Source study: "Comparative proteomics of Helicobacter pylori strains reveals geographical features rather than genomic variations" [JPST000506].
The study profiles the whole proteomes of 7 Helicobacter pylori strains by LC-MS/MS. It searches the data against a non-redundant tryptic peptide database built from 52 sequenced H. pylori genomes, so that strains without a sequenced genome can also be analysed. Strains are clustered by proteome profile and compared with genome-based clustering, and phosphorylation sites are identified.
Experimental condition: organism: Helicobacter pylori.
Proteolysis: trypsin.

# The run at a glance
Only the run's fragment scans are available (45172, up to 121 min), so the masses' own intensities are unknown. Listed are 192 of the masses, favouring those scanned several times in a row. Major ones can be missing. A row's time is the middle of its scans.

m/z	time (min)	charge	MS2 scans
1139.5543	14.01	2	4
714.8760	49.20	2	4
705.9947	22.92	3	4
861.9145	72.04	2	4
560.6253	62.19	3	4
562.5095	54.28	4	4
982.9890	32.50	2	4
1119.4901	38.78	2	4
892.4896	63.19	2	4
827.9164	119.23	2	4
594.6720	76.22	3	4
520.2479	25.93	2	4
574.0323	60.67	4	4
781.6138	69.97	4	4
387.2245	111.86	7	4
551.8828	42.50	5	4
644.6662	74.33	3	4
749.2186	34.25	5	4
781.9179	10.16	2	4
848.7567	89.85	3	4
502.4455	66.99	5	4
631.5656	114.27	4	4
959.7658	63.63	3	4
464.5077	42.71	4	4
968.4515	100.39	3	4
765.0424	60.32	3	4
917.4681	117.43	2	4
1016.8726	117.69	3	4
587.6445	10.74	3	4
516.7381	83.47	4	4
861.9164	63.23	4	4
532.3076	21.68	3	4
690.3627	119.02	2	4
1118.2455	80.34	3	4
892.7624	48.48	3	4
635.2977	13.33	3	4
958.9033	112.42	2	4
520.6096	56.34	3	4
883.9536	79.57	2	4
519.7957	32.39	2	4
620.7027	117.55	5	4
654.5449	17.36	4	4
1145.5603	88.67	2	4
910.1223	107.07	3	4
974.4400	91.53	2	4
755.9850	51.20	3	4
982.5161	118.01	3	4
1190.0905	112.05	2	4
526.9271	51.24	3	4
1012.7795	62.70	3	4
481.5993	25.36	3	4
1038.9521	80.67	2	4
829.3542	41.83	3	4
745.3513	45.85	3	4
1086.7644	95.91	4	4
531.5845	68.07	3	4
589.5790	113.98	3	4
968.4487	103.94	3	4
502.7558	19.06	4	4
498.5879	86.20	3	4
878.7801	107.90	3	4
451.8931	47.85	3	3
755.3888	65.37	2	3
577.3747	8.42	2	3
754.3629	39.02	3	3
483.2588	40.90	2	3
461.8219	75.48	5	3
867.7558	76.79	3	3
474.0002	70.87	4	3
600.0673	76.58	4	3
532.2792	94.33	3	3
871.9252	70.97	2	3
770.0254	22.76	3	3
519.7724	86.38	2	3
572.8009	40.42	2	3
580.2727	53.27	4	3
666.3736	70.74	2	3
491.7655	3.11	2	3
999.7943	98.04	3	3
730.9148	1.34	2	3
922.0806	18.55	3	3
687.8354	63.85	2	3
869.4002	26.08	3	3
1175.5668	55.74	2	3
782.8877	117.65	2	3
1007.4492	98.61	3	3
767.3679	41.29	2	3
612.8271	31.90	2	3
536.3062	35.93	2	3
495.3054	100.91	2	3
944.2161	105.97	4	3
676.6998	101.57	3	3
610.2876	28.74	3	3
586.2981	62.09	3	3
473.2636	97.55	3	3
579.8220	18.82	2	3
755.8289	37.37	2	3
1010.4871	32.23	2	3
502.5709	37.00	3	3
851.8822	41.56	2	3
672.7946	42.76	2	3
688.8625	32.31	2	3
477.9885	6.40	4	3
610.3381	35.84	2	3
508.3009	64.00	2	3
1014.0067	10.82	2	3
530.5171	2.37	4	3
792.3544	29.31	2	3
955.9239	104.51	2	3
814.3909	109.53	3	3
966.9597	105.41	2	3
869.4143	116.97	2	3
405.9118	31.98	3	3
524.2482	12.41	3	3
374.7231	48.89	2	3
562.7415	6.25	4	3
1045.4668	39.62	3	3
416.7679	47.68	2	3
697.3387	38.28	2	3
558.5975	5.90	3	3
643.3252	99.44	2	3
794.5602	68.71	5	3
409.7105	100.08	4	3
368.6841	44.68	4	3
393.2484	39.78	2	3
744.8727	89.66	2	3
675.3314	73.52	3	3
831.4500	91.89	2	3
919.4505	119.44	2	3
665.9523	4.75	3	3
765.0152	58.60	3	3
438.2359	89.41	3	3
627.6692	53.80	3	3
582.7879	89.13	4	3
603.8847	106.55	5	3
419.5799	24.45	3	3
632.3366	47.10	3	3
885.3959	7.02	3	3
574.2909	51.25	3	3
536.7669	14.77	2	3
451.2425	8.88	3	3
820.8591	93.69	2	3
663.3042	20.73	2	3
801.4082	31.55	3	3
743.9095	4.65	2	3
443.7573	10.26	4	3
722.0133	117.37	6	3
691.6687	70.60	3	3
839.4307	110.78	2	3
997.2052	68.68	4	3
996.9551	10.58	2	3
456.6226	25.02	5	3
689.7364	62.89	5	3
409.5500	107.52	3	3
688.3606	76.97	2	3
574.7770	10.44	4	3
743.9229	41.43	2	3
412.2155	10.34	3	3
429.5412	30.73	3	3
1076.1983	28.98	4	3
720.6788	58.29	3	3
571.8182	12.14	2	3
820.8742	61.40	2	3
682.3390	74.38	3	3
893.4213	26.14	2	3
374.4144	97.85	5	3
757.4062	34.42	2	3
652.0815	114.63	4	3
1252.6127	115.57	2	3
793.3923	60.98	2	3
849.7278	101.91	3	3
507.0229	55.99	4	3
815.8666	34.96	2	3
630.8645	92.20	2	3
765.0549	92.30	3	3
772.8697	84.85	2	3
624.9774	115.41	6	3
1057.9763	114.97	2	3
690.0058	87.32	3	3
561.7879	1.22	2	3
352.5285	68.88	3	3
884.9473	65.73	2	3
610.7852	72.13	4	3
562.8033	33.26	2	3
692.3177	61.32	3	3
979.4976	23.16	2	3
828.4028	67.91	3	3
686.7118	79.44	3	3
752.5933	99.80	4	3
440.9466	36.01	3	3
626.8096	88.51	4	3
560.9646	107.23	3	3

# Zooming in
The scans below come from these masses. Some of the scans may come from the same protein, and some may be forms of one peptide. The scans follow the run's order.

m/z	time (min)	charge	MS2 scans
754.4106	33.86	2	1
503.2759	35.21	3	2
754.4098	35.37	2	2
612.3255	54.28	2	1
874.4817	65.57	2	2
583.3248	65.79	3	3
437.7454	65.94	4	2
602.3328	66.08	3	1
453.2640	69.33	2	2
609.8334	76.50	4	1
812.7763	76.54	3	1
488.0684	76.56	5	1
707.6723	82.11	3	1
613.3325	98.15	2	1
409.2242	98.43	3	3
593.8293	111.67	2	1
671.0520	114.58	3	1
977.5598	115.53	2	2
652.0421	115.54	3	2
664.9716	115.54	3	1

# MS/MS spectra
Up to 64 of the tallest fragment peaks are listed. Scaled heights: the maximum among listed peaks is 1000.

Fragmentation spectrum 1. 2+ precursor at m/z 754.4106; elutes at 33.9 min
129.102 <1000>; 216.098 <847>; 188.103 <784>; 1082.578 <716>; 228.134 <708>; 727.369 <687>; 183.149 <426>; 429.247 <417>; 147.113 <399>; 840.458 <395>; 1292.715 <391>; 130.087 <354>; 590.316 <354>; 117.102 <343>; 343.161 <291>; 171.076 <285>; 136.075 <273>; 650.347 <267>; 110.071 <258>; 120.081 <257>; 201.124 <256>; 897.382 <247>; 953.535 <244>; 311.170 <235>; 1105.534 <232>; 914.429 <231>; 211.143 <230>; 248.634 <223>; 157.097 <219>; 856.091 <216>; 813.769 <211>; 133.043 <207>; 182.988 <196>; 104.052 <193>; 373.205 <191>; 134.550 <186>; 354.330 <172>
Peak labels:
m/z 147.113: y(1) +K
m/z 590.316: y(5)
m/z 727.369: y(6) +H
m/z 840.458: y(7) +L
m/z 953.535: y(8) +I
m/z 1082.578: y(9) +E
m/z 1292.715: y(11) +PI
m/z 216.098: b(2) +NT
m/z 129.102: y(1)-18
m/z 130.087: y(1)-17
m/z 650.347: b(6)-18
m/z 188.103: a(2)
m/z 183.149: internal PI-28
m/z 211.143: internal PI
m/z 228.134: internal QV
m/z 110.071: H immonium
Call: NTPIEILHSQVEK [99%]
Protein: Transcription termination/antitermination protein NusG (nusG, P55976)

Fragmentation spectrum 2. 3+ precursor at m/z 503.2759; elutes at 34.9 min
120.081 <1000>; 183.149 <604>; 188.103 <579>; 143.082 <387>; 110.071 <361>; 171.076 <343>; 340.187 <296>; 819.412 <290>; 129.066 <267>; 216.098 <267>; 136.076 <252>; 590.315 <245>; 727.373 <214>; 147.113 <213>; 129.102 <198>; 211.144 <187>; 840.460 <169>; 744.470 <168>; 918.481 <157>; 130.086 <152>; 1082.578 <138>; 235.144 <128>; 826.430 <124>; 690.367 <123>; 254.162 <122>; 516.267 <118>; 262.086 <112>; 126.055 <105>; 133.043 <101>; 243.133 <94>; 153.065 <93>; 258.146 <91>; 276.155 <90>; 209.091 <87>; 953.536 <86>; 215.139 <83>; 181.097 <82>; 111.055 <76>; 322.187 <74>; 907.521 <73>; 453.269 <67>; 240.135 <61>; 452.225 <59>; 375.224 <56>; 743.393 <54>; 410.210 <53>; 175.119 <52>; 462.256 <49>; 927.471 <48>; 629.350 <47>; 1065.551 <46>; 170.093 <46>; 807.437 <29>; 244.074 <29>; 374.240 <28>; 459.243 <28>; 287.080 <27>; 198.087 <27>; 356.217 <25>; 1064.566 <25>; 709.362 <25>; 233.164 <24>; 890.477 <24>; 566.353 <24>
Same neutral mass as scan 1, at another charge. Recurring here: scan 1's b(2), y(1), y(5), y(6), y(7), y(8) and y(9).
Peak labels:
m/z 147.113: y(1) +K
m/z 276.155: y(2) +E
m/z 375.224: y(3) +V
m/z 590.315: y(5) +SQ
m/z 727.373: y(6) +H
m/z 840.460: y(7) +L
m/z 953.536: y(8) +I
m/z 1082.578: y(9) +E
m/z 216.098: b(2) +NT
m/z 129.102: y(1)-18
m/z 130.086: y(1)-17
m/z 258.146: y(2)-18
m/z 709.362: y(6)-18
m/z 1064.566: y(9)-18
m/z 1065.551: y(9)-17
m/z 198.087: b(2)-18
m/z 188.103: a(2)
m/z 340.187: internal PIE
m/z 356.217: internal IEI
m/z 452.225: internal HSQV
m/z 453.269: internal PIEI
m/z 566.353: internal PIEIL
m/z 110.071: H immonium
Call: NTPIEILHSQVEK [99%]
Protein: Transcription termination/antitermination protein NusG (nusG, P55976)

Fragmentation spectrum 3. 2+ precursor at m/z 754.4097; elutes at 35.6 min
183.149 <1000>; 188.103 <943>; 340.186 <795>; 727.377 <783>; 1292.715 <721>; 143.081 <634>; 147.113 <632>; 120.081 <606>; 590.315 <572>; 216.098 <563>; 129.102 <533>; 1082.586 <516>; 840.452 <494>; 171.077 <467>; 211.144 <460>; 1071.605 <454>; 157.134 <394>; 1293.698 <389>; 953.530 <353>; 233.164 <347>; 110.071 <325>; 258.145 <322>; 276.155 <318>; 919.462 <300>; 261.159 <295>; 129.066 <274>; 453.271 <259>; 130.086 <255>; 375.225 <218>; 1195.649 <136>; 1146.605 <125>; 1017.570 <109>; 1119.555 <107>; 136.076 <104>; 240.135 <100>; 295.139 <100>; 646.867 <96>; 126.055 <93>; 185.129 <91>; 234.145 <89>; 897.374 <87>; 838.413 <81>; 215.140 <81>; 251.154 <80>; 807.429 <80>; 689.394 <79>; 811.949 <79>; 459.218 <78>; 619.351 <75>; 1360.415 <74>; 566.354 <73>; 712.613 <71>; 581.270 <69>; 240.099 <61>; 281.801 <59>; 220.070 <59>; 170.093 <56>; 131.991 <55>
The same neutral mass as scan 2, at another charge. Recurring here: that scan's y(1), y(2), y(3), y(5), y(6), y(7), y(8) and y(9).
Peak labels:
m/z 147.113: y(1) +K
m/z 276.155: y(2) +E
m/z 375.225: y(3) +V
m/z 590.315: y(5) +SQ
m/z 727.377: y(6) +H
m/z 840.452: y(7) +L
m/z 953.530: y(8) +I
m/z 1082.586: y(9) +E
m/z 1292.715: y(11) +PI
m/z 646.867: y(11)^2
m/z 216.098: b(2) +NT
m/z 129.102: y(1)-18
m/z 130.086: y(1)-17
m/z 258.145: y(2)-18
m/z 295.139: b(3)-18
m/z 188.103: a(2)
m/z 183.149: internal PI-28
m/z 211.144: internal PI
m/z 340.186: internal PIE
m/z 453.271: internal PIEI
m/z 566.354: internal PIEIL
m/z 110.071: H immonium
Call: NTPIEILHSQVEK [99%]
Protein: Transcription termination/antitermination protein NusG (nusG, P55976)

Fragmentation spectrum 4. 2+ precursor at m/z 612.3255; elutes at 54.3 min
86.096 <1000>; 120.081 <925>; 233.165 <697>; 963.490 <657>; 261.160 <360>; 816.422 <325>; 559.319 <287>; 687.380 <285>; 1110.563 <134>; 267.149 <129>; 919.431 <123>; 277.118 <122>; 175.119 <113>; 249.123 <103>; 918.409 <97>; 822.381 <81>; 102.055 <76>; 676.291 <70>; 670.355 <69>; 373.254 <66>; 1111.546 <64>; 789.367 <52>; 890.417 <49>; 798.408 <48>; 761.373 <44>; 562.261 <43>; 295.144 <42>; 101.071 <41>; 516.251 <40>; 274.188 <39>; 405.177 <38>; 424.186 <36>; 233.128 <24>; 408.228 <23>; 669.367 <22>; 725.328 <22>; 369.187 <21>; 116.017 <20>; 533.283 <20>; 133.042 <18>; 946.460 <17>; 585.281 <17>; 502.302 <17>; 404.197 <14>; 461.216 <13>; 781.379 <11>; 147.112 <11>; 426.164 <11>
Peak labels:
m/z 175.119: y(1) +R
m/z 274.188: y(2) +V
m/z 373.254: y(3) +V
m/z 502.302: y(4) +E
m/z 559.319: y(5) +G
m/z 687.380: y(6) +Q
m/z 816.422: y(7) +E
m/z 963.490: y(8) +F
m/z 1110.563: y(9) +F
m/z 261.160: b(2) +IF
m/z 408.228: b(3) +F
m/z 669.367: y(6)-18
m/z 670.355: y(6)-17
m/z 798.408: y(7)-18
m/z 946.460: y(8)-17
m/z 233.165: a(2)
m/z 249.123: internal FE-28
m/z 267.149: internal FF-28
m/z 277.118: internal FE
m/z 295.144: internal FF
m/z 405.177: internal FEQ
m/z 424.186: internal FFE
m/z 86.096: L/I immonium
m/z 101.071: Q immonium
m/z 102.055: E immonium
m/z 120.081: F immonium
Call: IFFEQGEVVR [99%]
Protein: Transcription termination/antitermination protein NusG (nusG, P55976)

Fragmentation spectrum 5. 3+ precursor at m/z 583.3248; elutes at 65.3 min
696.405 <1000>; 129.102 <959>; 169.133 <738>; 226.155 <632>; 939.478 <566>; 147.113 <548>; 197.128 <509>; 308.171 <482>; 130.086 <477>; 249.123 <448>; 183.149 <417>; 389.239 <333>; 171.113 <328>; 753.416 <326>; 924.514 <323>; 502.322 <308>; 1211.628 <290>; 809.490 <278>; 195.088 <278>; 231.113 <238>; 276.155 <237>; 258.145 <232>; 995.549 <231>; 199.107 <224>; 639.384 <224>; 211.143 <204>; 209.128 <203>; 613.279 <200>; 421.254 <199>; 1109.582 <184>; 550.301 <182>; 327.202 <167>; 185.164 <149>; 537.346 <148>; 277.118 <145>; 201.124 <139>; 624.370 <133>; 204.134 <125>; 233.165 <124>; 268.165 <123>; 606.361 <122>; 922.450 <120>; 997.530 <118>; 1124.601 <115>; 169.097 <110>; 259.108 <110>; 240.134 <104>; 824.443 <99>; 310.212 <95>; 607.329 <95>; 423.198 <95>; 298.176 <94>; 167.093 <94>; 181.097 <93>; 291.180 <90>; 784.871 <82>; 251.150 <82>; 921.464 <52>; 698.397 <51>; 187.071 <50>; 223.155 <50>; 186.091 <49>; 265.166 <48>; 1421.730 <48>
Peak labels:
m/z 147.113: y(1) +K
m/z 276.155: y(2) +E
m/z 389.239: y(3) +L
m/z 502.322: y(4) +I
m/z 639.384: y(5) +H
m/z 696.405: y(6) +G
m/z 809.490: y(7) +I
m/z 924.514: y(8) +D
m/z 995.549: y(9) +A
m/z 1124.601: y(10) +E
m/z 1211.628: y(11) +S
m/z 226.155: b(2) +KP
m/z 327.202: b(3) +T
m/z 537.346: b(5) +PL
m/z 624.370: b(6) +S
m/z 753.416: b(7) +E
m/z 824.443: b(8) +A
m/z 939.478: b(9) +D
m/z 1109.582: b(11) +IG
m/z 129.102: y(1)-18
m/z 130.086: y(1)-17
m/z 258.145: y(2)-18
m/z 209.128: b(2)-17
m/z 606.361: b(6)-18
m/z 921.464: b(9)-18
m/z 922.450: b(9)-17
m/z 167.093: internal GH-28
m/z 171.113: internal IG
m/z 181.097: internal PT-18
m/z 183.149: internal PL-28
m/z 187.071: internal AD
m/z 195.088: internal GH
m/z 199.107: internal PT
m/z 201.124: internal LS
m/z 211.143: internal PL
m/z 223.155: internal HI-28
m/z 251.150: internal HI
m/z 298.176: internal PLS
m/z 308.171: internal IGH
m/z 421.254: internal IGHI
m/z 423.198: internal DIGH
m/z 613.279: internal PLSEAD
Call: KPTPLSEADIGHILEK [99%]
Protein: Transcription termination/antitermination protein NusG (nusG, P55976)

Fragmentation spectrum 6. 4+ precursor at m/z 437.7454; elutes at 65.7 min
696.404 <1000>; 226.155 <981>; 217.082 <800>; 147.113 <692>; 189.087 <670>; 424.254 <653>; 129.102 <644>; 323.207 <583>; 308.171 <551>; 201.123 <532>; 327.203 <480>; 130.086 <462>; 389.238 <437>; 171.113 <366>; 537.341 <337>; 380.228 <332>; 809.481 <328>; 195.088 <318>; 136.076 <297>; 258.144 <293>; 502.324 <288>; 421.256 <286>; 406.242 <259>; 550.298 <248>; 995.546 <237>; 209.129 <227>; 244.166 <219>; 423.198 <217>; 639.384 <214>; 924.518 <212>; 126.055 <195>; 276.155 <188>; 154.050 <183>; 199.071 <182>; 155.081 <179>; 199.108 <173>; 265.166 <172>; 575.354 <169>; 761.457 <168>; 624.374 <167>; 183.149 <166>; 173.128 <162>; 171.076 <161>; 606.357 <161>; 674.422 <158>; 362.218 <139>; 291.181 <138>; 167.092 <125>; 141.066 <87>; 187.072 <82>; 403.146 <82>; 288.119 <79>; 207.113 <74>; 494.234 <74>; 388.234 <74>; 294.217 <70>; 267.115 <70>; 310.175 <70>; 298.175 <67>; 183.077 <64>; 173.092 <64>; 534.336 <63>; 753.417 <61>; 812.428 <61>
Same neutral mass as scan 5, at another charge and at about the same time. The peaks in common include scan 5's y(2), y(3), y(4), y(5), y(6), y(7), y(8) and y(9).
Peak labels:
m/z 147.113: y(1) +K
m/z 276.155: y(2) +E
m/z 389.238: y(3) +L
m/z 502.324: y(4) +I
m/z 639.384: y(5) +H
m/z 696.404: y(6) +G
m/z 809.481: y(7) +I
m/z 924.518: y(8) +D
m/z 995.546: y(9) +A
m/z 226.155: b(2) +KP
m/z 327.203: b(3) +T
m/z 424.254: b(4) +P
m/z 537.341: b(5) +L
m/z 624.374: b(6) +S
m/z 753.417: b(7) +E
m/z 129.102: y(1)-18
m/z 130.086: y(1)-17
m/z 258.144: y(2)-18
m/z 209.129: b(2)-17
m/z 310.175: b(3)-17
m/z 406.242: b(4)-18
m/z 606.357: b(6)-18
m/z 167.092: internal GH-28
m/z 171.113: internal IG
m/z 173.128: internal LS-28
m/z 187.072: internal AD
m/z 189.087: internal SE-28
m/z 195.088: internal GH
m/z 199.071: internal SE-18
m/z 199.108: internal PT
m/z 201.123: internal LS
m/z 217.082: internal SE
m/z 288.119: internal SEA
m/z 298.175: internal PLS
m/z 308.171: internal IGH
m/z 403.146: internal SEAD
m/z 421.256: internal IGHI
m/z 423.198: internal DIGH
Call: KPTPLSEADIGHILEK [99%]
Protein: Transcription termination/antitermination protein NusG (nusG, P55976)

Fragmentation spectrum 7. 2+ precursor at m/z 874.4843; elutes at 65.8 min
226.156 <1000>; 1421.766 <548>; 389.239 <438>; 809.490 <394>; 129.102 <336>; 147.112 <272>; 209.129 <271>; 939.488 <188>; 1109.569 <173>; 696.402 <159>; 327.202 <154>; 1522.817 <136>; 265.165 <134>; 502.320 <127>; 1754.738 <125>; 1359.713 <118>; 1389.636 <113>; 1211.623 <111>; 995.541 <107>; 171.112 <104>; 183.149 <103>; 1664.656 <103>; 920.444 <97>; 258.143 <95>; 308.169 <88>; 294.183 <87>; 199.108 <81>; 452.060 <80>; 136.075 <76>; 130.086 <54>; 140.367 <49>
The same neutral mass as scan 5, at another charge. The peaks in common include scan 5's b(11), y(1), y(3), y(4), y(6), y(7), y(9) and y(11).
Peak labels:
m/z 147.112: y(1) +K
m/z 389.239: y(3) +LE
m/z 502.320: y(4) +I
m/z 696.402: y(6) +GH
m/z 809.490: y(7) +I
m/z 995.541: y(9) +AD
m/z 1211.623: y(11) +SE
m/z 1421.766: y(13) +PL
m/z 1522.817: y(14) +T
m/z 226.156: b(2) +KP
m/z 327.202: b(3) +T
m/z 939.488: b(9)
m/z 1109.569: b(11) +IG
m/z 1359.713: b(13) +HI
m/z 129.102: y(1)-18
m/z 130.086: y(1)-17
m/z 258.143: y(2)-18
m/z 209.129: b(2)-17
m/z 171.112: internal IG
m/z 199.108: internal PT
m/z 308.169: internal IGH
Call: KPTPLSEADIGHILEK [95%]
Protein: Transcription termination/antitermination protein NusG (nusG, P55976)

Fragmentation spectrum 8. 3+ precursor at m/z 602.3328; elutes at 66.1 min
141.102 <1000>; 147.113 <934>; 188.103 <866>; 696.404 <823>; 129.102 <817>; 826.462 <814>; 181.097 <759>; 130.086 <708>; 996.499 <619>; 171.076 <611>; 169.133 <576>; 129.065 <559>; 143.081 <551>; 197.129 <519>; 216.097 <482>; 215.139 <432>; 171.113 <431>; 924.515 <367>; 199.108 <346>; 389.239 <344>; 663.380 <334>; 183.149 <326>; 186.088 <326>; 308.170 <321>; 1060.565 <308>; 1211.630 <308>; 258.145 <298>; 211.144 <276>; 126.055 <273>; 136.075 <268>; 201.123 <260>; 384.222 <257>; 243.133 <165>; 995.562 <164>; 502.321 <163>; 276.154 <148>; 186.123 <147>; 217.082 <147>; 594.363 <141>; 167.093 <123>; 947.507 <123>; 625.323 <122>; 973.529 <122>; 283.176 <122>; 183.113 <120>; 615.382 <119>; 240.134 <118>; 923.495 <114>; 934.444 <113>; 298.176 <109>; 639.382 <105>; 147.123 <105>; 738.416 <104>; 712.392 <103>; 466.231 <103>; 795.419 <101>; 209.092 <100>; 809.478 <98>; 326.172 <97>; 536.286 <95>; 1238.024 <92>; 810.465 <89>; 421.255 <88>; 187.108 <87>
Compared with scan 7, the neutral mass is about 57.02 Da heavier. Recurring here: that scan's y(1), y(3), y(4), y(6) and y(11). Moved by the same mass: that scan's b(2) to 283.176, b(3) to 384.222, b(9) to 996.499.
Peak labels:
m/z 147.113: y(1) +K
m/z 276.154: y(2) +E
m/z 389.239: y(3) +L
m/z 502.321: y(4) +I
m/z 639.382: y(5) +H
m/z 696.404: y(6) +G
m/z 924.515: y(8) +DI
m/z 1211.630: y(11) +SEA
m/z 186.123: b(1) +[+57.0215]-K
m/z 283.176: b(2) +P
m/z 384.222: b(3) +T
m/z 594.363: b(5) +PL
m/z 996.499: b(9)
m/z 129.102: y(1)-18
m/z 130.086: y(1)-17
m/z 258.145: y(2)-18
m/z 663.380: b(6)-18
m/z 298.176: internal PLS
m/z 308.170: internal IGH
m/z 421.255: internal IGHI
m/z 625.323: internal PTPLSE
Call: [+57.0215]-KPTPLSEADIGHILEK [70%] / K[+57.0215]PTPLSEADIGHILEK [20%]
Positional isomers that this scan does not fully resolve.
Protein: Transcription termination/antitermination protein NusG (nusG, P55976)

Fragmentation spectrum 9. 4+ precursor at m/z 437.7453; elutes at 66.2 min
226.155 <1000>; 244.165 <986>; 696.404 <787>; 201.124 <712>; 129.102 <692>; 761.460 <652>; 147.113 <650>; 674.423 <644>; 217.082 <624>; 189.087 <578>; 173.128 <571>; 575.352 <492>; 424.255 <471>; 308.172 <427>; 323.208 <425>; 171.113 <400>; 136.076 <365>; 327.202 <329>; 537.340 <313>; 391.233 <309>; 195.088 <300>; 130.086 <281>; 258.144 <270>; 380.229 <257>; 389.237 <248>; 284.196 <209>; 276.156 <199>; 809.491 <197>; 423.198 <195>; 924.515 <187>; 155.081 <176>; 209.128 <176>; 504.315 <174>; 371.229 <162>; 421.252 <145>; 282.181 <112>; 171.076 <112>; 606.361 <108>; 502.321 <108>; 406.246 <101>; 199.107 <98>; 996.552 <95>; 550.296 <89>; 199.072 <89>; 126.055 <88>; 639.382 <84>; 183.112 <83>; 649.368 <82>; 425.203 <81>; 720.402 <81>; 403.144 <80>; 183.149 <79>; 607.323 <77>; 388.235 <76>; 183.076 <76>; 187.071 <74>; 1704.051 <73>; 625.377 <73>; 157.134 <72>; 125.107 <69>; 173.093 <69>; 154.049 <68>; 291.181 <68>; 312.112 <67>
The same precursor as scan 6. Recurring here: scan 6's y(1), y(2), y(3), y(4), y(5), y(6), y(7) and y(8).
Peak labels:
m/z 147.113: y(1) +K
m/z 276.156: y(2) +E
m/z 389.237: y(3) +L
m/z 502.321: y(4) +I
m/z 639.382: y(5) +H
m/z 696.404: y(6) +G
m/z 809.491: y(7) +I
m/z 924.515: y(8) +D
m/z 226.155: b(2) +KP
m/z 327.202: b(3) +T
m/z 424.255: b(4) +P
m/z 537.340: b(5) +L
m/z 129.102: y(1)-18
m/z 130.086: y(1)-17
m/z 258.144: y(2)-18
m/z 371.229: y(3)-18
m/z 209.128: b(2)-17
m/z 406.246: b(4)-18
m/z 606.361: b(6)-18
m/z 308.172: internal IGH
m/z 403.144: internal SEAD
m/z 423.198: internal DIGH
Call: KPTPLSEADIGHILEK [99%]
Protein: Transcription termination/antitermination protein NusG (nusG, P55976)

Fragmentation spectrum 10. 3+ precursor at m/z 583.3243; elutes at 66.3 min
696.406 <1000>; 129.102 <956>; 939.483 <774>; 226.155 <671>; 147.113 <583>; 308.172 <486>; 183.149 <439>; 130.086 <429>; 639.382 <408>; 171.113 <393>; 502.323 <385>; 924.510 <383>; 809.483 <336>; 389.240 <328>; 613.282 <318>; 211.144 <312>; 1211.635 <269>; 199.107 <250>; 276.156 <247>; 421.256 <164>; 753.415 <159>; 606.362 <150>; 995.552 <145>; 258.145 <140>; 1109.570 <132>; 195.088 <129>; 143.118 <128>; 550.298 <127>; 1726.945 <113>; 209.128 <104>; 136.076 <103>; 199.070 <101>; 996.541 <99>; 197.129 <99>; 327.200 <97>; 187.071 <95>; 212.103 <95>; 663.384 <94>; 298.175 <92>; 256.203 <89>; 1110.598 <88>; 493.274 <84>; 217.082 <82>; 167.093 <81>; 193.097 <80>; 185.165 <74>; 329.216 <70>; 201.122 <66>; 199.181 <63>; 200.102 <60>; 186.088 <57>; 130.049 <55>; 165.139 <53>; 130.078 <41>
Same neutral mass as scan 9, at another charge and at about the same time. Recurring here: scan 9's y(1), y(2), y(3), y(4), y(5), y(6), y(7) and y(8).
Peak labels:
m/z 147.113: y(1) +K
m/z 276.156: y(2) +E
m/z 389.240: y(3) +L
m/z 502.323: y(4) +I
m/z 639.382: y(5) +H
m/z 696.406: y(6) +G
m/z 809.483: y(7) +I
m/z 924.510: y(8) +D
m/z 995.552: y(9) +A
m/z 1211.635: y(11) +SE
m/z 226.155: b(2) +KP
m/z 327.200: b(3) +T
m/z 753.415: b(7)
m/z 939.483: b(9) +AD
m/z 1109.570: b(11) +IG
m/z 129.102: y(1)-18
m/z 130.086: y(1)-17
m/z 258.145: y(2)-18
m/z 209.128: b(2)-17
m/z 606.362: b(6)-18
m/z 143.118: internal IG-28
m/z 167.093: internal GH-28
m/z 171.113: internal IG
m/z 183.149: internal PL-28
m/z 187.071: internal AD
m/z 195.088: internal GH
m/z 199.070: internal SE-18
m/z 199.107: internal PT
m/z 201.122: internal LS
m/z 211.144: internal PL
m/z 217.082: internal SE
m/z 298.175: internal PLS
m/z 308.172: internal IGH
m/z 421.256: internal IGHI
m/z 493.274: internal HILE
m/z 613.282: internal PLSEAD
Call: KPTPLSEADIGHILEK [99%]
Protein: Transcription termination/antitermination protein NusG (nusG, P55976)

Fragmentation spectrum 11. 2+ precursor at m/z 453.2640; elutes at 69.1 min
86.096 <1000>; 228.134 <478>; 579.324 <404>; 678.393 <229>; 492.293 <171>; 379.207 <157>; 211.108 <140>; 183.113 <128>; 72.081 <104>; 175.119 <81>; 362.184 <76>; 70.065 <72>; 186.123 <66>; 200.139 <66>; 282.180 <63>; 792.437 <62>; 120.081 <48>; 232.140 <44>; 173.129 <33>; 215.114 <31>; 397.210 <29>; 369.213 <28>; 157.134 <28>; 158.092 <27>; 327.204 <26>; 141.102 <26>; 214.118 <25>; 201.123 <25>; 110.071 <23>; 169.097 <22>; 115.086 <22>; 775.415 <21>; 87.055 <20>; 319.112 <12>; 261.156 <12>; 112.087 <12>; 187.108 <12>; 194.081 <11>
Peak labels:
m/z 175.119: y(1) +R
m/z 232.140: y(2) +G
m/z 379.207: y(3) +F
m/z 492.293: y(4) +I
m/z 579.324: y(5) +S
m/z 678.393: y(6) +V
m/z 792.437: y(7) +N
m/z 228.134: b(2) +LN
m/z 327.204: b(3) +V
m/z 158.092: y(1)-17
m/z 215.114: y(2)-17
m/z 362.184: y(3)-17
m/z 775.415: y(7)-17
m/z 211.108: b(2)-17
m/z 397.210: b(4)-17
m/z 200.139: a(2)
m/z 169.097: internal VS-18
m/z 173.129: internal SI-28
m/z 183.113: internal SI-18
m/z 186.123: internal NV-28
m/z 187.108: internal VS
m/z 201.123: internal SI
m/z 214.118: internal NV
m/z 72.081: V immonium
m/z 86.096: L/I immonium
m/z 87.055: N immonium
m/z 112.087: R-17 immonium
m/z 120.081: F immonium
Call: LNVSIFGR [99%]
Protein: Transcription termination/antitermination protein NusG (nusG, P55976)

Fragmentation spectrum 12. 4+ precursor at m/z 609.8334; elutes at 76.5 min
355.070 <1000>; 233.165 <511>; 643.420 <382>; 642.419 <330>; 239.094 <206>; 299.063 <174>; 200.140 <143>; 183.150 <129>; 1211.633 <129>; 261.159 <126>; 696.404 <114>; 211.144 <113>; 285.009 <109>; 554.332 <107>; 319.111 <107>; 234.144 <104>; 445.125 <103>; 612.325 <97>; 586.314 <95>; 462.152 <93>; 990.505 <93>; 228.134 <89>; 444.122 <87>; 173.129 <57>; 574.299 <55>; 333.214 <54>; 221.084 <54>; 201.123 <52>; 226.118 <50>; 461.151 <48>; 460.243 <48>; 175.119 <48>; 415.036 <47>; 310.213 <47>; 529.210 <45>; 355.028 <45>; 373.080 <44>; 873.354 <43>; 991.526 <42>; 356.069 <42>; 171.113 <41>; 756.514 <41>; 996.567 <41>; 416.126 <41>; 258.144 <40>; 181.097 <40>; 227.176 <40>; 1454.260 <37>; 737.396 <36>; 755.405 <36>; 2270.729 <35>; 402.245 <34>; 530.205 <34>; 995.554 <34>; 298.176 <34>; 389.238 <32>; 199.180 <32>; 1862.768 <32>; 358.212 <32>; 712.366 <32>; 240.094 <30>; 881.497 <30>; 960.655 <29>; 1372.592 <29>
Relative to scan 7, the neutral mass is about 688.35 Da heavier. Shared peaks include that scan's y(3), y(6), y(9) and y(11).
Peak labels:
m/z 389.238: y(3) +LEK
m/z 696.404: y(6) +GHI
m/z 995.554: y(9) +ADI
m/z 1211.633: y(11) +SE
m/z 261.159: b(2) +FI
m/z 258.144: y(2)-18
m/z 233.165: a(2)
Call: FIGENKKPTPLSEADIGHILEK [60%]
Protein: Transcription termination/antitermination protein NusG (nusG, P55976), if the peptide is right

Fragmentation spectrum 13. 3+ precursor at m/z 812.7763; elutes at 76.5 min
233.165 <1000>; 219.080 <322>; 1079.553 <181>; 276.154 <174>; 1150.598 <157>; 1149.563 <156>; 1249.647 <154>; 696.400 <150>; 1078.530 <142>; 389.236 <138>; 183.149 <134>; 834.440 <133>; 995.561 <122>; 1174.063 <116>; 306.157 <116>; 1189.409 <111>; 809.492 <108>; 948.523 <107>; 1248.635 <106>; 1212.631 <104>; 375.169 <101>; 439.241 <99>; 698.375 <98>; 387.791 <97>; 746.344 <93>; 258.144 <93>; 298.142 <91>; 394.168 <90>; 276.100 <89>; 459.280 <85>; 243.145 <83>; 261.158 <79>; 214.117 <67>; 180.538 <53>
Relative to scan 7, the neutral mass is about 688.35 Da heavier. Recurring here: that scan's y(3), y(6), y(7) and y(9).
Peak labels:
m/z 276.154: y(2) +EK
m/z 389.236: y(3) +L
m/z 696.400: y(6) +GHI
m/z 809.492: y(7) +I
m/z 995.561: y(9) +AD
m/z 261.158: b(2) +FI
m/z 258.144: y(2)-18
m/z 243.145: b(2)-18
m/z 233.165: a(2)
Call: FIGENKKPTPLSEADIGHILEK [90%]
Protein: Transcription termination/antitermination protein NusG (nusG, P55976)

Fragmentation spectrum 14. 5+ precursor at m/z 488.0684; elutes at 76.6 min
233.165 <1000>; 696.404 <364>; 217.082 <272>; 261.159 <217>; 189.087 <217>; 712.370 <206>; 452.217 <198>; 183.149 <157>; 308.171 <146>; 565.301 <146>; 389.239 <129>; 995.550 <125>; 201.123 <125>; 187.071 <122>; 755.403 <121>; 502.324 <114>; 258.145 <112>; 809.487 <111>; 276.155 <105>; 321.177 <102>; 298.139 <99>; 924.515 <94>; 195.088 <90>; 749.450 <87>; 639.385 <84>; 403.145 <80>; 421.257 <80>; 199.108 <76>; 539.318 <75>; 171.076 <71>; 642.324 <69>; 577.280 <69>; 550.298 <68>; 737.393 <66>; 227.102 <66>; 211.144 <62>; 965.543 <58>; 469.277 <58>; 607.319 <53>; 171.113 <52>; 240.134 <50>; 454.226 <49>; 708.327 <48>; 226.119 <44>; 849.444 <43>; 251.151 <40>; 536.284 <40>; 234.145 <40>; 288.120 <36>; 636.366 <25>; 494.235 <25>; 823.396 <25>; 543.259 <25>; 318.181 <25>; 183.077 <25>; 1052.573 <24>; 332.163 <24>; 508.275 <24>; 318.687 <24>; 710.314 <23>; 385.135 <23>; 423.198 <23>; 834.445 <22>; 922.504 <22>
The same neutral mass as scan 13, in a different charge state and at about the same time. Shared peaks include that scan's b(2), y(2), y(3), y(6), y(7) and y(9).
Peak labels:
m/z 276.155: y(2) +EK
m/z 389.239: y(3) +L
m/z 502.324: y(4) +I
m/z 639.385: y(5) +H
m/z 696.404: y(6) +G
m/z 809.487: y(7) +I
m/z 924.515: y(8) +D
m/z 995.550: y(9) +A
m/z 261.159: b(2) +FI
m/z 318.181: b(3) +G
m/z 258.145: y(2)-18
m/z 543.259: b(5)-18
m/z 233.165: a(2)
m/z 171.113: internal IG
m/z 183.149: internal PL-28
m/z 187.071: internal GE
m/z 189.087: internal SE-28
m/z 195.088: internal GH
m/z 199.108: internal PT
m/z 201.123: internal LS
m/z 211.144: internal PL
m/z 217.082: internal SE
m/z 251.151: internal HI
m/z 288.120: internal SEA
m/z 308.171: internal IGH
m/z 403.145: internal SEAD
m/z 421.257: internal IGHI
m/z 423.198: internal DIGH
Call: FIGENKKPTPLSEADIGHILEK [99%]
Protein: Transcription termination/antitermination protein NusG (nusG, P55976)
Further peaks fit a co-eluting peptide: LKPEAPIFLMSSK (3+), giving y(2) 234.145, y(3) 321.177, y(4) 452.217, b(5) 539.318, y(5) 565.301, y(6) 712.370, b(7) 749.450, y(8) 922.504

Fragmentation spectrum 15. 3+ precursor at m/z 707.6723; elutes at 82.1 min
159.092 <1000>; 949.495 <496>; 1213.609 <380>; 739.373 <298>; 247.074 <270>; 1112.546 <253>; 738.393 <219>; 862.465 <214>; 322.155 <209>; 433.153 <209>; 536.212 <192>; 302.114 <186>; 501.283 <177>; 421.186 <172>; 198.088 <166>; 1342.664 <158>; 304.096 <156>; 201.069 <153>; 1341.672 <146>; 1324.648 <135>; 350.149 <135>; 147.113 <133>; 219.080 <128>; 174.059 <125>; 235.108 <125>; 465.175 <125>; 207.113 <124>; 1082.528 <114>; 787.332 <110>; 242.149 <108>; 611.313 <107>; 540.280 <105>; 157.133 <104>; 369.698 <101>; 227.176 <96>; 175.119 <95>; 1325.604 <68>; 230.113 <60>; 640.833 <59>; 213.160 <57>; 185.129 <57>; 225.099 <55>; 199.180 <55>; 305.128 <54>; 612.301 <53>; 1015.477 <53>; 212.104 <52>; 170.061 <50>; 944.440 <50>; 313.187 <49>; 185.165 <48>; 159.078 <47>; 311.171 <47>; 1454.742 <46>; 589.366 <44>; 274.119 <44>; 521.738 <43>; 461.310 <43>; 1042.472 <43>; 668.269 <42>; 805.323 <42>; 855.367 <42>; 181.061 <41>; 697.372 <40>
Peak labels:
m/z 147.113: y(1) +K
m/z 461.310: y(4) +SVK
m/z 589.366: y(5) +Q
m/z 862.465: y(8) +GSE
m/z 949.495: y(9) +S
m/z 1112.546: y(10) +Y
m/z 1213.609: y(11) +T
m/z 1341.672: y(12) +Q
m/z 1454.742: y(13) +I
m/z 247.074: b(2) +MD
m/z 433.153: b(3) +W
m/z 1324.648: y(12)-17
m/z 219.080: a(2)
m/z 157.133: internal AI-28
m/z 185.129: internal AI
m/z 207.113: internal YA-28
m/z 212.104: internal QT-18
m/z 230.113: internal QT
m/z 235.108: internal YA
m/z 242.149: internal IQ
m/z 274.119: internal DW-28
m/z 302.114: internal DW
m/z 313.187: internal AIQ
m/z 322.155: internal WY-28
m/z 350.149: internal WY
m/z 421.186: internal WYA
m/z 465.175: internal DWY
m/z 536.212: internal DWYA
m/z 159.092: W immonium
m/z 1342.664: y(12) 13C
Call: MDWYAIQTYSGSEQSVKK [99%]
Protein: Transcription termination/antitermination protein NusG (nusG, P55976)

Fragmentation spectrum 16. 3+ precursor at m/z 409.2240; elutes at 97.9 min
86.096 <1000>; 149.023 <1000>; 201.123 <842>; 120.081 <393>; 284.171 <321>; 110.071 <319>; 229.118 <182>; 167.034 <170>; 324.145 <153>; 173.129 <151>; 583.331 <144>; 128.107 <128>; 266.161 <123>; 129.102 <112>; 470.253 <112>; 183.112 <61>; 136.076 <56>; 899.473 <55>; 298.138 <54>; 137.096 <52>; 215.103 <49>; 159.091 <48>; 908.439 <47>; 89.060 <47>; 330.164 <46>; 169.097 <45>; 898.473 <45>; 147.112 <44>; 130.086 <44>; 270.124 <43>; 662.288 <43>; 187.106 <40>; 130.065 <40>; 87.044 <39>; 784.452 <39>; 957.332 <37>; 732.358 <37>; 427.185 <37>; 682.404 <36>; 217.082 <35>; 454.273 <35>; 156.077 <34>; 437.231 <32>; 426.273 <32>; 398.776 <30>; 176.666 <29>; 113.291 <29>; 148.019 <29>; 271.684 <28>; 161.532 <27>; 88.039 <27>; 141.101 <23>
Peak labels:
m/z 147.112: y(1) +K
m/z 284.171: y(2) +H
m/z 470.253: y(3) +W
m/z 583.331: y(4) +L
m/z 682.404: y(5) +V
m/z 898.473: y(7) +DT
m/z 215.103: b(2) +VD
m/z 129.102: y(1)-18
m/z 130.086: y(1)-17
m/z 266.161: y(2)-18
m/z 187.106: a(2)
m/z 330.164: internal LDT
m/z 437.231: internal LWH
m/z 86.096: L/I immonium
m/z 88.039: D immonium
m/z 110.071: H immonium
m/z 159.091: W immonium
Call: VDLDTVLWHK [99%]
Protein: Transcription termination/antitermination protein NusG (nusG, P55976)

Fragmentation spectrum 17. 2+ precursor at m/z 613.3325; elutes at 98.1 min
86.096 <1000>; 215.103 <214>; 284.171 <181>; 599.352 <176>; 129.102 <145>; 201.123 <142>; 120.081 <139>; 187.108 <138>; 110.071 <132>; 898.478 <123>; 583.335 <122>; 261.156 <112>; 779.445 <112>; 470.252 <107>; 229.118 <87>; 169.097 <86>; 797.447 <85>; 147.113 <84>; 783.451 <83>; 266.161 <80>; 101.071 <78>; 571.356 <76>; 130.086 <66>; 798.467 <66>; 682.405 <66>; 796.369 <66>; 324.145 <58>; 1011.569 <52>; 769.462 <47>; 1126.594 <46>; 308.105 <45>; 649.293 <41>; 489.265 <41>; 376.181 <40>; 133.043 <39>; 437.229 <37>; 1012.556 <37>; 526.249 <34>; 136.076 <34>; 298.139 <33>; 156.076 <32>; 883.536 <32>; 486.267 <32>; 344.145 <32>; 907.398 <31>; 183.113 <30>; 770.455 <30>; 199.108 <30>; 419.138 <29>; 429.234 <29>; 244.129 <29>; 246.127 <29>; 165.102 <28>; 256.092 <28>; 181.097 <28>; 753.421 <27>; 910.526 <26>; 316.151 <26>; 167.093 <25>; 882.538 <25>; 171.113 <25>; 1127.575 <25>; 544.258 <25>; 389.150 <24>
The same neutral mass as scan 16, at another charge and at about the same time. Recurring here: that scan's b(2), y(1), y(2), y(3), y(4), y(5) and y(7).
Peak labels:
m/z 147.113: y(1) +K
m/z 284.171: y(2) +H
m/z 470.252: y(3) +W
m/z 583.335: y(4) +L
m/z 682.405: y(5) +V
m/z 783.451: y(6) +T
m/z 898.478: y(7) +D
m/z 1011.569: y(8) +L
m/z 1126.594: y(9) +D
m/z 215.103: b(2) +VD
m/z 544.258: b(5) +LDT
m/z 129.102: y(1)-18
m/z 130.086: y(1)-17
m/z 266.161: y(2)-18
m/z 526.249: b(5)-18
m/z 187.108: a(2)
m/z 183.113: internal TV-18
m/z 201.123: internal TV
m/z 229.118: internal DL
m/z 298.139: internal DTV-18
m/z 316.151: internal DTV
m/z 324.145: internal WH
m/z 344.145: internal DLD
m/z 429.234: internal LDTV
m/z 437.229: internal LWH
m/z 86.096: L/I immonium
m/z 110.071: H immonium
Call: VDLDTVLWHK [99%]
Protein: Transcription termination/antitermination protein NusG (nusG, P55976)
Further peaks fit a co-eluting peptide: IRESLPTIQFC[+57.0215]IDNK (3+), giving y(2) 261.156, y(3) 376.181, b(4) 486.267, y(4) 489.265, b(5) 599.352, y(5) 649.293, y(6) 796.369, b(7) 797.447

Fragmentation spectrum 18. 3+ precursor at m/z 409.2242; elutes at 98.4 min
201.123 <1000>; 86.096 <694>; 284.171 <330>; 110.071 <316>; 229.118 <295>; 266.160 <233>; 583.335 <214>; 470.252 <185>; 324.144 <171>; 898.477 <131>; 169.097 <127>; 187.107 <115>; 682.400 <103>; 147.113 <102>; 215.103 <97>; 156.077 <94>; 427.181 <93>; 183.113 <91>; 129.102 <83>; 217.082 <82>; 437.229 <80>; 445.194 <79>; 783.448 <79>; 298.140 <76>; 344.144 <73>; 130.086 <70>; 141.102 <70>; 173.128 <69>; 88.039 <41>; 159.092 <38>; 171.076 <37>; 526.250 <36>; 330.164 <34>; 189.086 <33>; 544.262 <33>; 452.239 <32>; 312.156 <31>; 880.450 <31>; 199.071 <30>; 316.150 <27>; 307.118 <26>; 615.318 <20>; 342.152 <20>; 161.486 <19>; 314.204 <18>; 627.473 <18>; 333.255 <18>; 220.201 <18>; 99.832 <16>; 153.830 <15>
The same neutral mass as scan 17, at another charge and at about the same time. The peaks in common include scan 17's b(5), y(1), y(2), y(3), y(4), y(5), y(6) and y(7).
Peak labels:
m/z 147.113: y(1) +K
m/z 284.171: y(2) +H
m/z 470.252: y(3) +W
m/z 583.335: y(4) +L
m/z 682.400: y(5) +V
m/z 783.448: y(6) +T
m/z 898.477: y(7) +D
m/z 215.103: b(2) +VD
m/z 544.262: b(5) +LDT
m/z 129.102: y(1)-18
m/z 130.086: y(1)-17
m/z 266.160: y(2)-18
m/z 452.239: y(3)-18
m/z 526.250: b(5)-18
m/z 187.107: a(2)
m/z 173.128: internal TV-28
m/z 183.113: internal TV-18
m/z 189.086: internal DT-28
m/z 199.071: internal DT-18
m/z 201.123: internal TV
m/z 217.082: internal DT
m/z 229.118: internal DL
m/z 298.140: internal DTV-18
m/z 312.156: internal LDT-18
m/z 316.150: internal DTV
m/z 324.144: internal WH
m/z 330.164: internal LDT
m/z 344.144: internal DLD
m/z 437.229: internal LWH
m/z 445.194: internal DLDT
m/z 86.096: L/I immonium
m/z 88.039: D immonium
m/z 110.071: H immonium
m/z 159.092: W immonium
Call: VDLDTVLWHK [99%]
Protein: Transcription termination/antitermination protein NusG (nusG, P55976)

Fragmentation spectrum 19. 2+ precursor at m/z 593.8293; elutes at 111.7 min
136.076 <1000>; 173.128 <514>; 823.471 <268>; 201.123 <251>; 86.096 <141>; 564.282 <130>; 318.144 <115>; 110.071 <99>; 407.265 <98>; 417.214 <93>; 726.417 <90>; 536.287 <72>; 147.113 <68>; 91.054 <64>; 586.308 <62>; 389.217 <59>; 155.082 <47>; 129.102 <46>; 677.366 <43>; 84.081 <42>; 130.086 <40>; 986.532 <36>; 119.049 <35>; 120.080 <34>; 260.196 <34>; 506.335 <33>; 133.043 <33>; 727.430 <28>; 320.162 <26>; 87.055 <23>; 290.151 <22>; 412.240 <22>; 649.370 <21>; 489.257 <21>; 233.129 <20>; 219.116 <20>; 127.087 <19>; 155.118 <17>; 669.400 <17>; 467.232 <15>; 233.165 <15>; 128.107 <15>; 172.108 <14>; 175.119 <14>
Peak labels:
m/z 147.113: y(1) +K
m/z 260.196: y(2) +I
m/z 407.265: y(3) +F
m/z 506.335: y(4) +V
m/z 669.400: y(5) +Y
m/z 726.417: y(6) +G
m/z 823.471: y(7) +P
m/z 412.240: y(7)^2
m/z 986.532: y(8) +Y
m/z 201.123: b(2) +SL
m/z 129.102: y(1)-18
m/z 130.086: y(1)-17
m/z 173.128: a(2)
m/z 127.087: internal PG-28
m/z 155.082: internal PG
m/z 318.144: internal YPG
m/z 320.162: internal GYV
m/z 417.214: internal PGYV
m/z 467.232: internal GYVF
m/z 564.282: internal PGYVF
m/z 677.366: internal PGYVFI
m/z 84.081: K-17 immonium
m/z 86.096: L/I immonium
m/z 120.080: F immonium
m/z 136.076: Y immonium
Call: SLYPGYVFIK [99%]
Protein: Transcription termination/antitermination protein NusG (nusG, P55976)

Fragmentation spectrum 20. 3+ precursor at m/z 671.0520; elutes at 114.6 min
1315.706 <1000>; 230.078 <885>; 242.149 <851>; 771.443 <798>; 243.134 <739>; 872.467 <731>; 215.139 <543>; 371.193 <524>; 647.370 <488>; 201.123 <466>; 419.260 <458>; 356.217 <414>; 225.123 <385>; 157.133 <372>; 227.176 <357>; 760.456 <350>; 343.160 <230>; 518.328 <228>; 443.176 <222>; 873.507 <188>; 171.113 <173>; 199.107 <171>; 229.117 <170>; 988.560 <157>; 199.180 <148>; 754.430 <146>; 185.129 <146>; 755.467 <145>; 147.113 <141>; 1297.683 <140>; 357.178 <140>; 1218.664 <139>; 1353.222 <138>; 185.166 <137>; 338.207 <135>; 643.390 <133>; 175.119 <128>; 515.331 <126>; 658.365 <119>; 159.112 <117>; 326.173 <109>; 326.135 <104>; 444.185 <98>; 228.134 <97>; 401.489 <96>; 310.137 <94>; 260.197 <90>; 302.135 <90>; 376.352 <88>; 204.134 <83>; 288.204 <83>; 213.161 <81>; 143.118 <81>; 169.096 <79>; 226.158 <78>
Peak labels:
m/z 147.113: y(1) +K
m/z 419.260: y(3) +SK[+57.0215]
m/z 518.328: y(4) +V
m/z 647.370: y(5) +E
m/z 760.456: y(6) +I
m/z 988.560: y(8) +DI
m/z 1218.664: y(10) +TE
m/z 1315.706: y(11) +P
m/z 658.365: y(11)^2
m/z 242.149: b(2) +IQ
m/z 371.193: b(3) +E
m/z 1297.683: y(11)-18
m/z 225.123: b(2)-17
m/z 338.207: internal EII-18
m/z 356.217: internal EII
m/z 443.176: internal PTED
Call: IQEIIVPTEDIIEVSK[+57.0215]K [70%]
Protein: Transcription termination/antitermination protein NusG (nusG, P55976), if the peptide is right

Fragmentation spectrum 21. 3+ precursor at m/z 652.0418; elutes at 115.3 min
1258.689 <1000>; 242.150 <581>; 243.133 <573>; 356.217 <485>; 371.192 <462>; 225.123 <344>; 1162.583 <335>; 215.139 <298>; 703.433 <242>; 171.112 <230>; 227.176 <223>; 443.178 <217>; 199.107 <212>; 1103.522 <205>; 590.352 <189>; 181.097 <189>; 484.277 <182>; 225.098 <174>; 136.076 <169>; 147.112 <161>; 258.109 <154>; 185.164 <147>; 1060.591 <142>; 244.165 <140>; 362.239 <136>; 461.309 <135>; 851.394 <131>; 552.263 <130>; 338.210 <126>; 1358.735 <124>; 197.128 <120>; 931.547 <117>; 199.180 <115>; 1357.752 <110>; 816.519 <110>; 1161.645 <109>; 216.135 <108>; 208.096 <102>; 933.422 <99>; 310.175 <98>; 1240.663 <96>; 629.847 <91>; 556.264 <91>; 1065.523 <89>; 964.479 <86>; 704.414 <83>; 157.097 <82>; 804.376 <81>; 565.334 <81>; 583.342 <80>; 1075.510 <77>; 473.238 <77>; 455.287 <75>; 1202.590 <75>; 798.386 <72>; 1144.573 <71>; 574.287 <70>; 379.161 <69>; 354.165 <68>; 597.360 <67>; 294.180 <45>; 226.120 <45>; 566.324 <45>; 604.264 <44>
Peak labels:
m/z 147.112: y(1) +K
m/z 362.239: y(3) +SK
m/z 461.309: y(4) +V
m/z 590.352: y(5) +E
m/z 703.433: y(6) +I
m/z 816.519: y(7) +I
m/z 931.547: y(8) +D
m/z 1060.591: y(9) +E
m/z 1161.645: y(10) +T
m/z 1258.689: y(11) +P
m/z 629.847: y(11)^2
m/z 1357.752: y(12) +V
m/z 242.150: b(2) +IQ
m/z 371.192: b(3) +E
m/z 484.277: b(4) +I
m/z 597.360: b(5) +I
m/z 1240.663: y(11)-18
m/z 225.123: b(2)-17
m/z 354.165: b(3)-17
m/z 171.112: internal PT-28
m/z 181.097: internal PT-18
m/z 197.128: internal VP
m/z 199.107: internal PT
m/z 199.180: internal II-28
m/z 215.139: internal EI-28
m/z 216.135: internal SK
m/z 227.176: internal II
m/z 243.133: internal EI
m/z 258.109: internal QE
m/z 338.210: internal EII-18
m/z 356.217: internal EII
m/z 443.178: internal PTED
m/z 455.287: internal EIIV
m/z 556.264: internal PTEDI
Call: IQEIIVPTEDIIEVSKK [99%]
Protein: Transcription termination/antitermination protein NusG (nusG, P55976)
Further peaks fit a co-eluting peptide: SHNQHSIEIGVQIPTIYNTYYK (4+), giving b(2) 225.098, y(2) 310.175, y(3) 473.238, y(4) 574.287, b(7) 804.376, y(6) 851.394, b(8) 933.422, y(7) 964.479, y(8) 1065.523, b(10) 1103.522, y(9) 1162.583, b(11) 1202.590

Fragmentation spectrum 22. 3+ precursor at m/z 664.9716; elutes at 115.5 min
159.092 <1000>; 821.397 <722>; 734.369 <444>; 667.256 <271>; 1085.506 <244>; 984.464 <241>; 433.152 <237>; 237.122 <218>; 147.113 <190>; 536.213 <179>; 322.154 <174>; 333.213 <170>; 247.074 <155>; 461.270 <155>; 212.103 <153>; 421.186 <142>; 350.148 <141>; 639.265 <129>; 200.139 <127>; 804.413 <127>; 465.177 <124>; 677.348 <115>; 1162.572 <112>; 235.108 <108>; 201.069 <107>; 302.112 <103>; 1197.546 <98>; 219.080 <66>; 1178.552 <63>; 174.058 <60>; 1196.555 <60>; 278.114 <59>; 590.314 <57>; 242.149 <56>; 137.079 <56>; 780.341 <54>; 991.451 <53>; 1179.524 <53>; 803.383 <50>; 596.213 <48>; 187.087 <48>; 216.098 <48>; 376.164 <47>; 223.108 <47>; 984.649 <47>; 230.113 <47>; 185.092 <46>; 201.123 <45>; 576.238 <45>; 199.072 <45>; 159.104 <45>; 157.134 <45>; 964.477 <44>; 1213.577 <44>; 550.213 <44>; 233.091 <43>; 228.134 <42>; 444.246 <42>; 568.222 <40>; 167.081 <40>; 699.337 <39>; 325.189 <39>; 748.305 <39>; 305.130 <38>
Against scan 15, the neutral mass is about 128.10 Da lighter. Recurring here: that scan's b(2), b(3) and y(1). Shifted by that mass: scan 15's y(4) to 333.213 (y(3) here), y(5) to 461.270 (y(4) here), y(8) to 734.369 (y(7) here), y(9) to 821.397 (y(8) here), y(10) to 984.464 (y(9) here).
Peak labels:
m/z 147.113: y(1) +K
m/z 333.213: y(3) +SV
m/z 461.270: y(4) +Q
m/z 590.314: y(5) +E
m/z 677.348: y(6) +S
m/z 734.369: y(7) +G
m/z 821.397: y(8) +S
m/z 984.464: y(9) +Y
m/z 1085.506: y(10) +T
m/z 1213.577: y(11) +Q
m/z 699.337: y(13)^2 +AI
m/z 247.074: b(2) +MD
m/z 433.152: b(3) +W
m/z 596.213: b(4) +Y
m/z 667.256: b(5) +A
m/z 780.341: b(6) +I
m/z 444.246: y(4)-17
m/z 803.383: y(8)-18
m/z 1196.555: y(11)-17
m/z 219.080: a(2)
m/z 568.222: a(4)
m/z 212.103: internal QT-18
m/z 216.098: internal QS
m/z 230.113: internal QT
m/z 235.108: internal YA
m/z 242.149: internal IQ
m/z 302.112: internal DW
m/z 322.154: internal WY-28
m/z 350.148: internal WY
m/z 421.186: internal WYA
m/z 465.177: internal DWY
m/z 536.213: internal DWYA
m/z 159.092: W immonium
Call: MDWYAIQTYSGSEQSVK [99%]
Protein: Transcription termination/antitermination protein NusG (nusG, P55976)

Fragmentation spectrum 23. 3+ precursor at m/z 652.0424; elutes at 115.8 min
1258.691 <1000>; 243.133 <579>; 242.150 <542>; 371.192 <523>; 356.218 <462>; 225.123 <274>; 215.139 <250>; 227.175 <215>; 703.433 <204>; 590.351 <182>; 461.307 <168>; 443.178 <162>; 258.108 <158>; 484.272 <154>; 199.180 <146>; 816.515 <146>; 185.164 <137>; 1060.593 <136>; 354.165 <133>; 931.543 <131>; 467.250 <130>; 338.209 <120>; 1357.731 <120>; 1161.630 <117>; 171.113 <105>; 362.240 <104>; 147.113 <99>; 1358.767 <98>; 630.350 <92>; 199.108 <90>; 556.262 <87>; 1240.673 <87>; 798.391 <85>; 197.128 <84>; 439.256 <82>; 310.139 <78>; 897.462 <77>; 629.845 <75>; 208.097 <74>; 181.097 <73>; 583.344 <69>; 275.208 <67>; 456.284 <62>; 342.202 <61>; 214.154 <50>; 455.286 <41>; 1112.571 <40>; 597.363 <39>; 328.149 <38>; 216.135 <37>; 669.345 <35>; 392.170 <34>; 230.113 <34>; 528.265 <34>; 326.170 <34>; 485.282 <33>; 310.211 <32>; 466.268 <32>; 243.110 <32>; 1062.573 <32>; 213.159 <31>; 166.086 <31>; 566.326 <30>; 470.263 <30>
The same precursor as scan 21. Recurring here: scan 21's y(5), y(6), y(7), y(8), y(9), y(10), y(11) and y(11)^2.
Peak labels:
m/z 147.113: y(1) +K
m/z 275.208: y(2) +K
m/z 362.240: y(3) +S
m/z 461.307: y(4) +V
m/z 590.351: y(5) +E
m/z 703.433: y(6) +I
m/z 816.515: y(7) +I
m/z 931.543: y(8) +D
m/z 466.268: y(8)^2
m/z 1060.593: y(9) +E
m/z 1161.630: y(10) +T
m/z 1258.691: y(11) +P
m/z 629.845: y(11)^2
m/z 242.150: b(2) +IQ
m/z 371.192: b(3) +E
m/z 484.272: b(4) +I
m/z 597.363: b(5) +I
m/z 1240.673: y(11)-18
m/z 225.123: b(2)-17
m/z 354.165: b(3)-17
m/z 467.250: b(4)-17
m/z 214.154: a(2)
m/z 456.284: a(4)
m/z 171.113: internal PT-28
m/z 181.097: internal PT-18
m/z 185.164: internal IV-28
m/z 197.128: internal VP
m/z 199.108: internal PT
m/z 199.180: internal II-28
m/z 213.159: internal IV
m/z 215.139: internal EI-28
m/z 216.135: internal SK
m/z 227.175: internal II
m/z 230.113: internal QE-28
m/z 243.133: internal EI
m/z 258.108: internal QE
m/z 310.139: internal PTE-18
m/z 310.211: internal IVP
m/z 328.149: internal PTE
m/z 338.209: internal EII-18
m/z 342.202: internal DII
m/z 356.218: internal EII
m/z 443.178: internal PTED
m/z 455.286: internal EIIV
m/z 556.262: internal PTEDI
m/z 669.345: internal PTEDII
m/z 630.350: y(11)^2 13C
Call: IQEIIVPTEDIIEVSKK [99%]
Protein: Transcription termination/antitermination protein NusG (nusG, P55976)

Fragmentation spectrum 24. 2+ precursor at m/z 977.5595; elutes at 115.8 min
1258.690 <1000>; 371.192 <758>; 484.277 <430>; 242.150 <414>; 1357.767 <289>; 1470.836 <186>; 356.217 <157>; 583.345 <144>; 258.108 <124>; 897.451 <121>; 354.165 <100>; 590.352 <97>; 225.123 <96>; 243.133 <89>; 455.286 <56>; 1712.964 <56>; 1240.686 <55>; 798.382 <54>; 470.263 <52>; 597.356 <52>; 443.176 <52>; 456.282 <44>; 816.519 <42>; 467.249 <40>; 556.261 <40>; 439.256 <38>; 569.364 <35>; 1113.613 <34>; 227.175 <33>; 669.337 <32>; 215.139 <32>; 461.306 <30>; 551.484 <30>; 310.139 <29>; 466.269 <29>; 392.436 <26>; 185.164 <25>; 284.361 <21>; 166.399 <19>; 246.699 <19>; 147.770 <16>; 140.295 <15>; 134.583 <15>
The same neutral mass as scan 21, in a different charge state. Shared peaks include that scan's b(3), b(4), b(5), y(4), y(5), y(7), y(11) and y(12).
Peak labels:
m/z 461.306: y(4)
m/z 590.352: y(5) +E
m/z 816.519: y(7) +II
m/z 1258.690: y(11)
m/z 1357.767: y(12) +V
m/z 1470.836: y(13) +I
m/z 1712.964: y(15) +EI
m/z 242.150: b(2) +IQ
m/z 371.192: b(3) +E
m/z 484.277: b(4) +I
m/z 597.356: b(5) +I
m/z 1240.686: y(11)-18
m/z 225.123: b(2)-17
m/z 354.165: b(3)-17
m/z 467.249: b(4)-17
m/z 456.282: a(4)
m/z 569.364: a(5)
m/z 215.139: internal EI-28
m/z 227.175: internal II
m/z 243.133: internal EI
m/z 258.108: internal QE
m/z 356.217: internal EII
m/z 443.176: internal PTED
m/z 455.286: internal EIIV
m/z 556.261: internal PTEDI
Call: IQEIIVPTEDIIEVSKK [99%]
Protein: Transcription termination/antitermination protein NusG (nusG, P55976)

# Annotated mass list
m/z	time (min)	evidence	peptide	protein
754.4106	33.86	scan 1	NTPIEILHSQVEK	nusG
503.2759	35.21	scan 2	NTPIEILHSQVEK	nusG
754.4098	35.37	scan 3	NTPIEILHSQVEK	nusG
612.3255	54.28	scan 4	IFFEQGEVVR	nusG
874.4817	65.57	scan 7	KPTPLSEADIGHILEK	nusG
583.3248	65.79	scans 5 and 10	KPTPLSEADIGHILEK	nusG
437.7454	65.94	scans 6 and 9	KPTPLSEADIGHILEK	nusG
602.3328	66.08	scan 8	[+57.0215]-KPTPLSEADIGHILEK (site uncertain)	nusG
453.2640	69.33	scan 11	LNVSIFGR	nusG
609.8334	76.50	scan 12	FIGENKKPTPLSEADIGHILEK (uncertain)	nusG, if the peptide is right
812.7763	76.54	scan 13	FIGENKKPTPLSEADIGHILEK	nusG
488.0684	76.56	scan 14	FIGENKKPTPLSEADIGHILEK	nusG
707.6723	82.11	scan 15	MDWYAIQTYSGSEQSVKK	nusG
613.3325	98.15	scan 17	VDLDTVLWHK	nusG
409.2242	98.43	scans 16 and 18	VDLDTVLWHK	nusG
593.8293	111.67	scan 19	SLYPGYVFIK	nusG
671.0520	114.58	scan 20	IQEIIVPTEDIIEVSK[+57.0215]K (uncertain)	nusG, if the peptide is right
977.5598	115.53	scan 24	IQEIIVPTEDIIEVSKK	nusG
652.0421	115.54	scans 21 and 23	IQEIIVPTEDIIEVSKK	nusG
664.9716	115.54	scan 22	MDWYAIQTYSGSEQSVK	nusG

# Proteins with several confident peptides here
- Scans 1, 2, 3, 4, 5, 6, 7, 8, 9, 10, 11, 13, 14, 15, 16, 17, 18, 19, 21, 22, 23 and 24: 10 peptides of Transcription termination/antitermination protein NusG (nusG, P55976). These scans cover residues 2-19, 34-50, 59-78, 88-109, 120-129 and 154-174 of its 176 residues. Scans 12 and 20 may belong here too.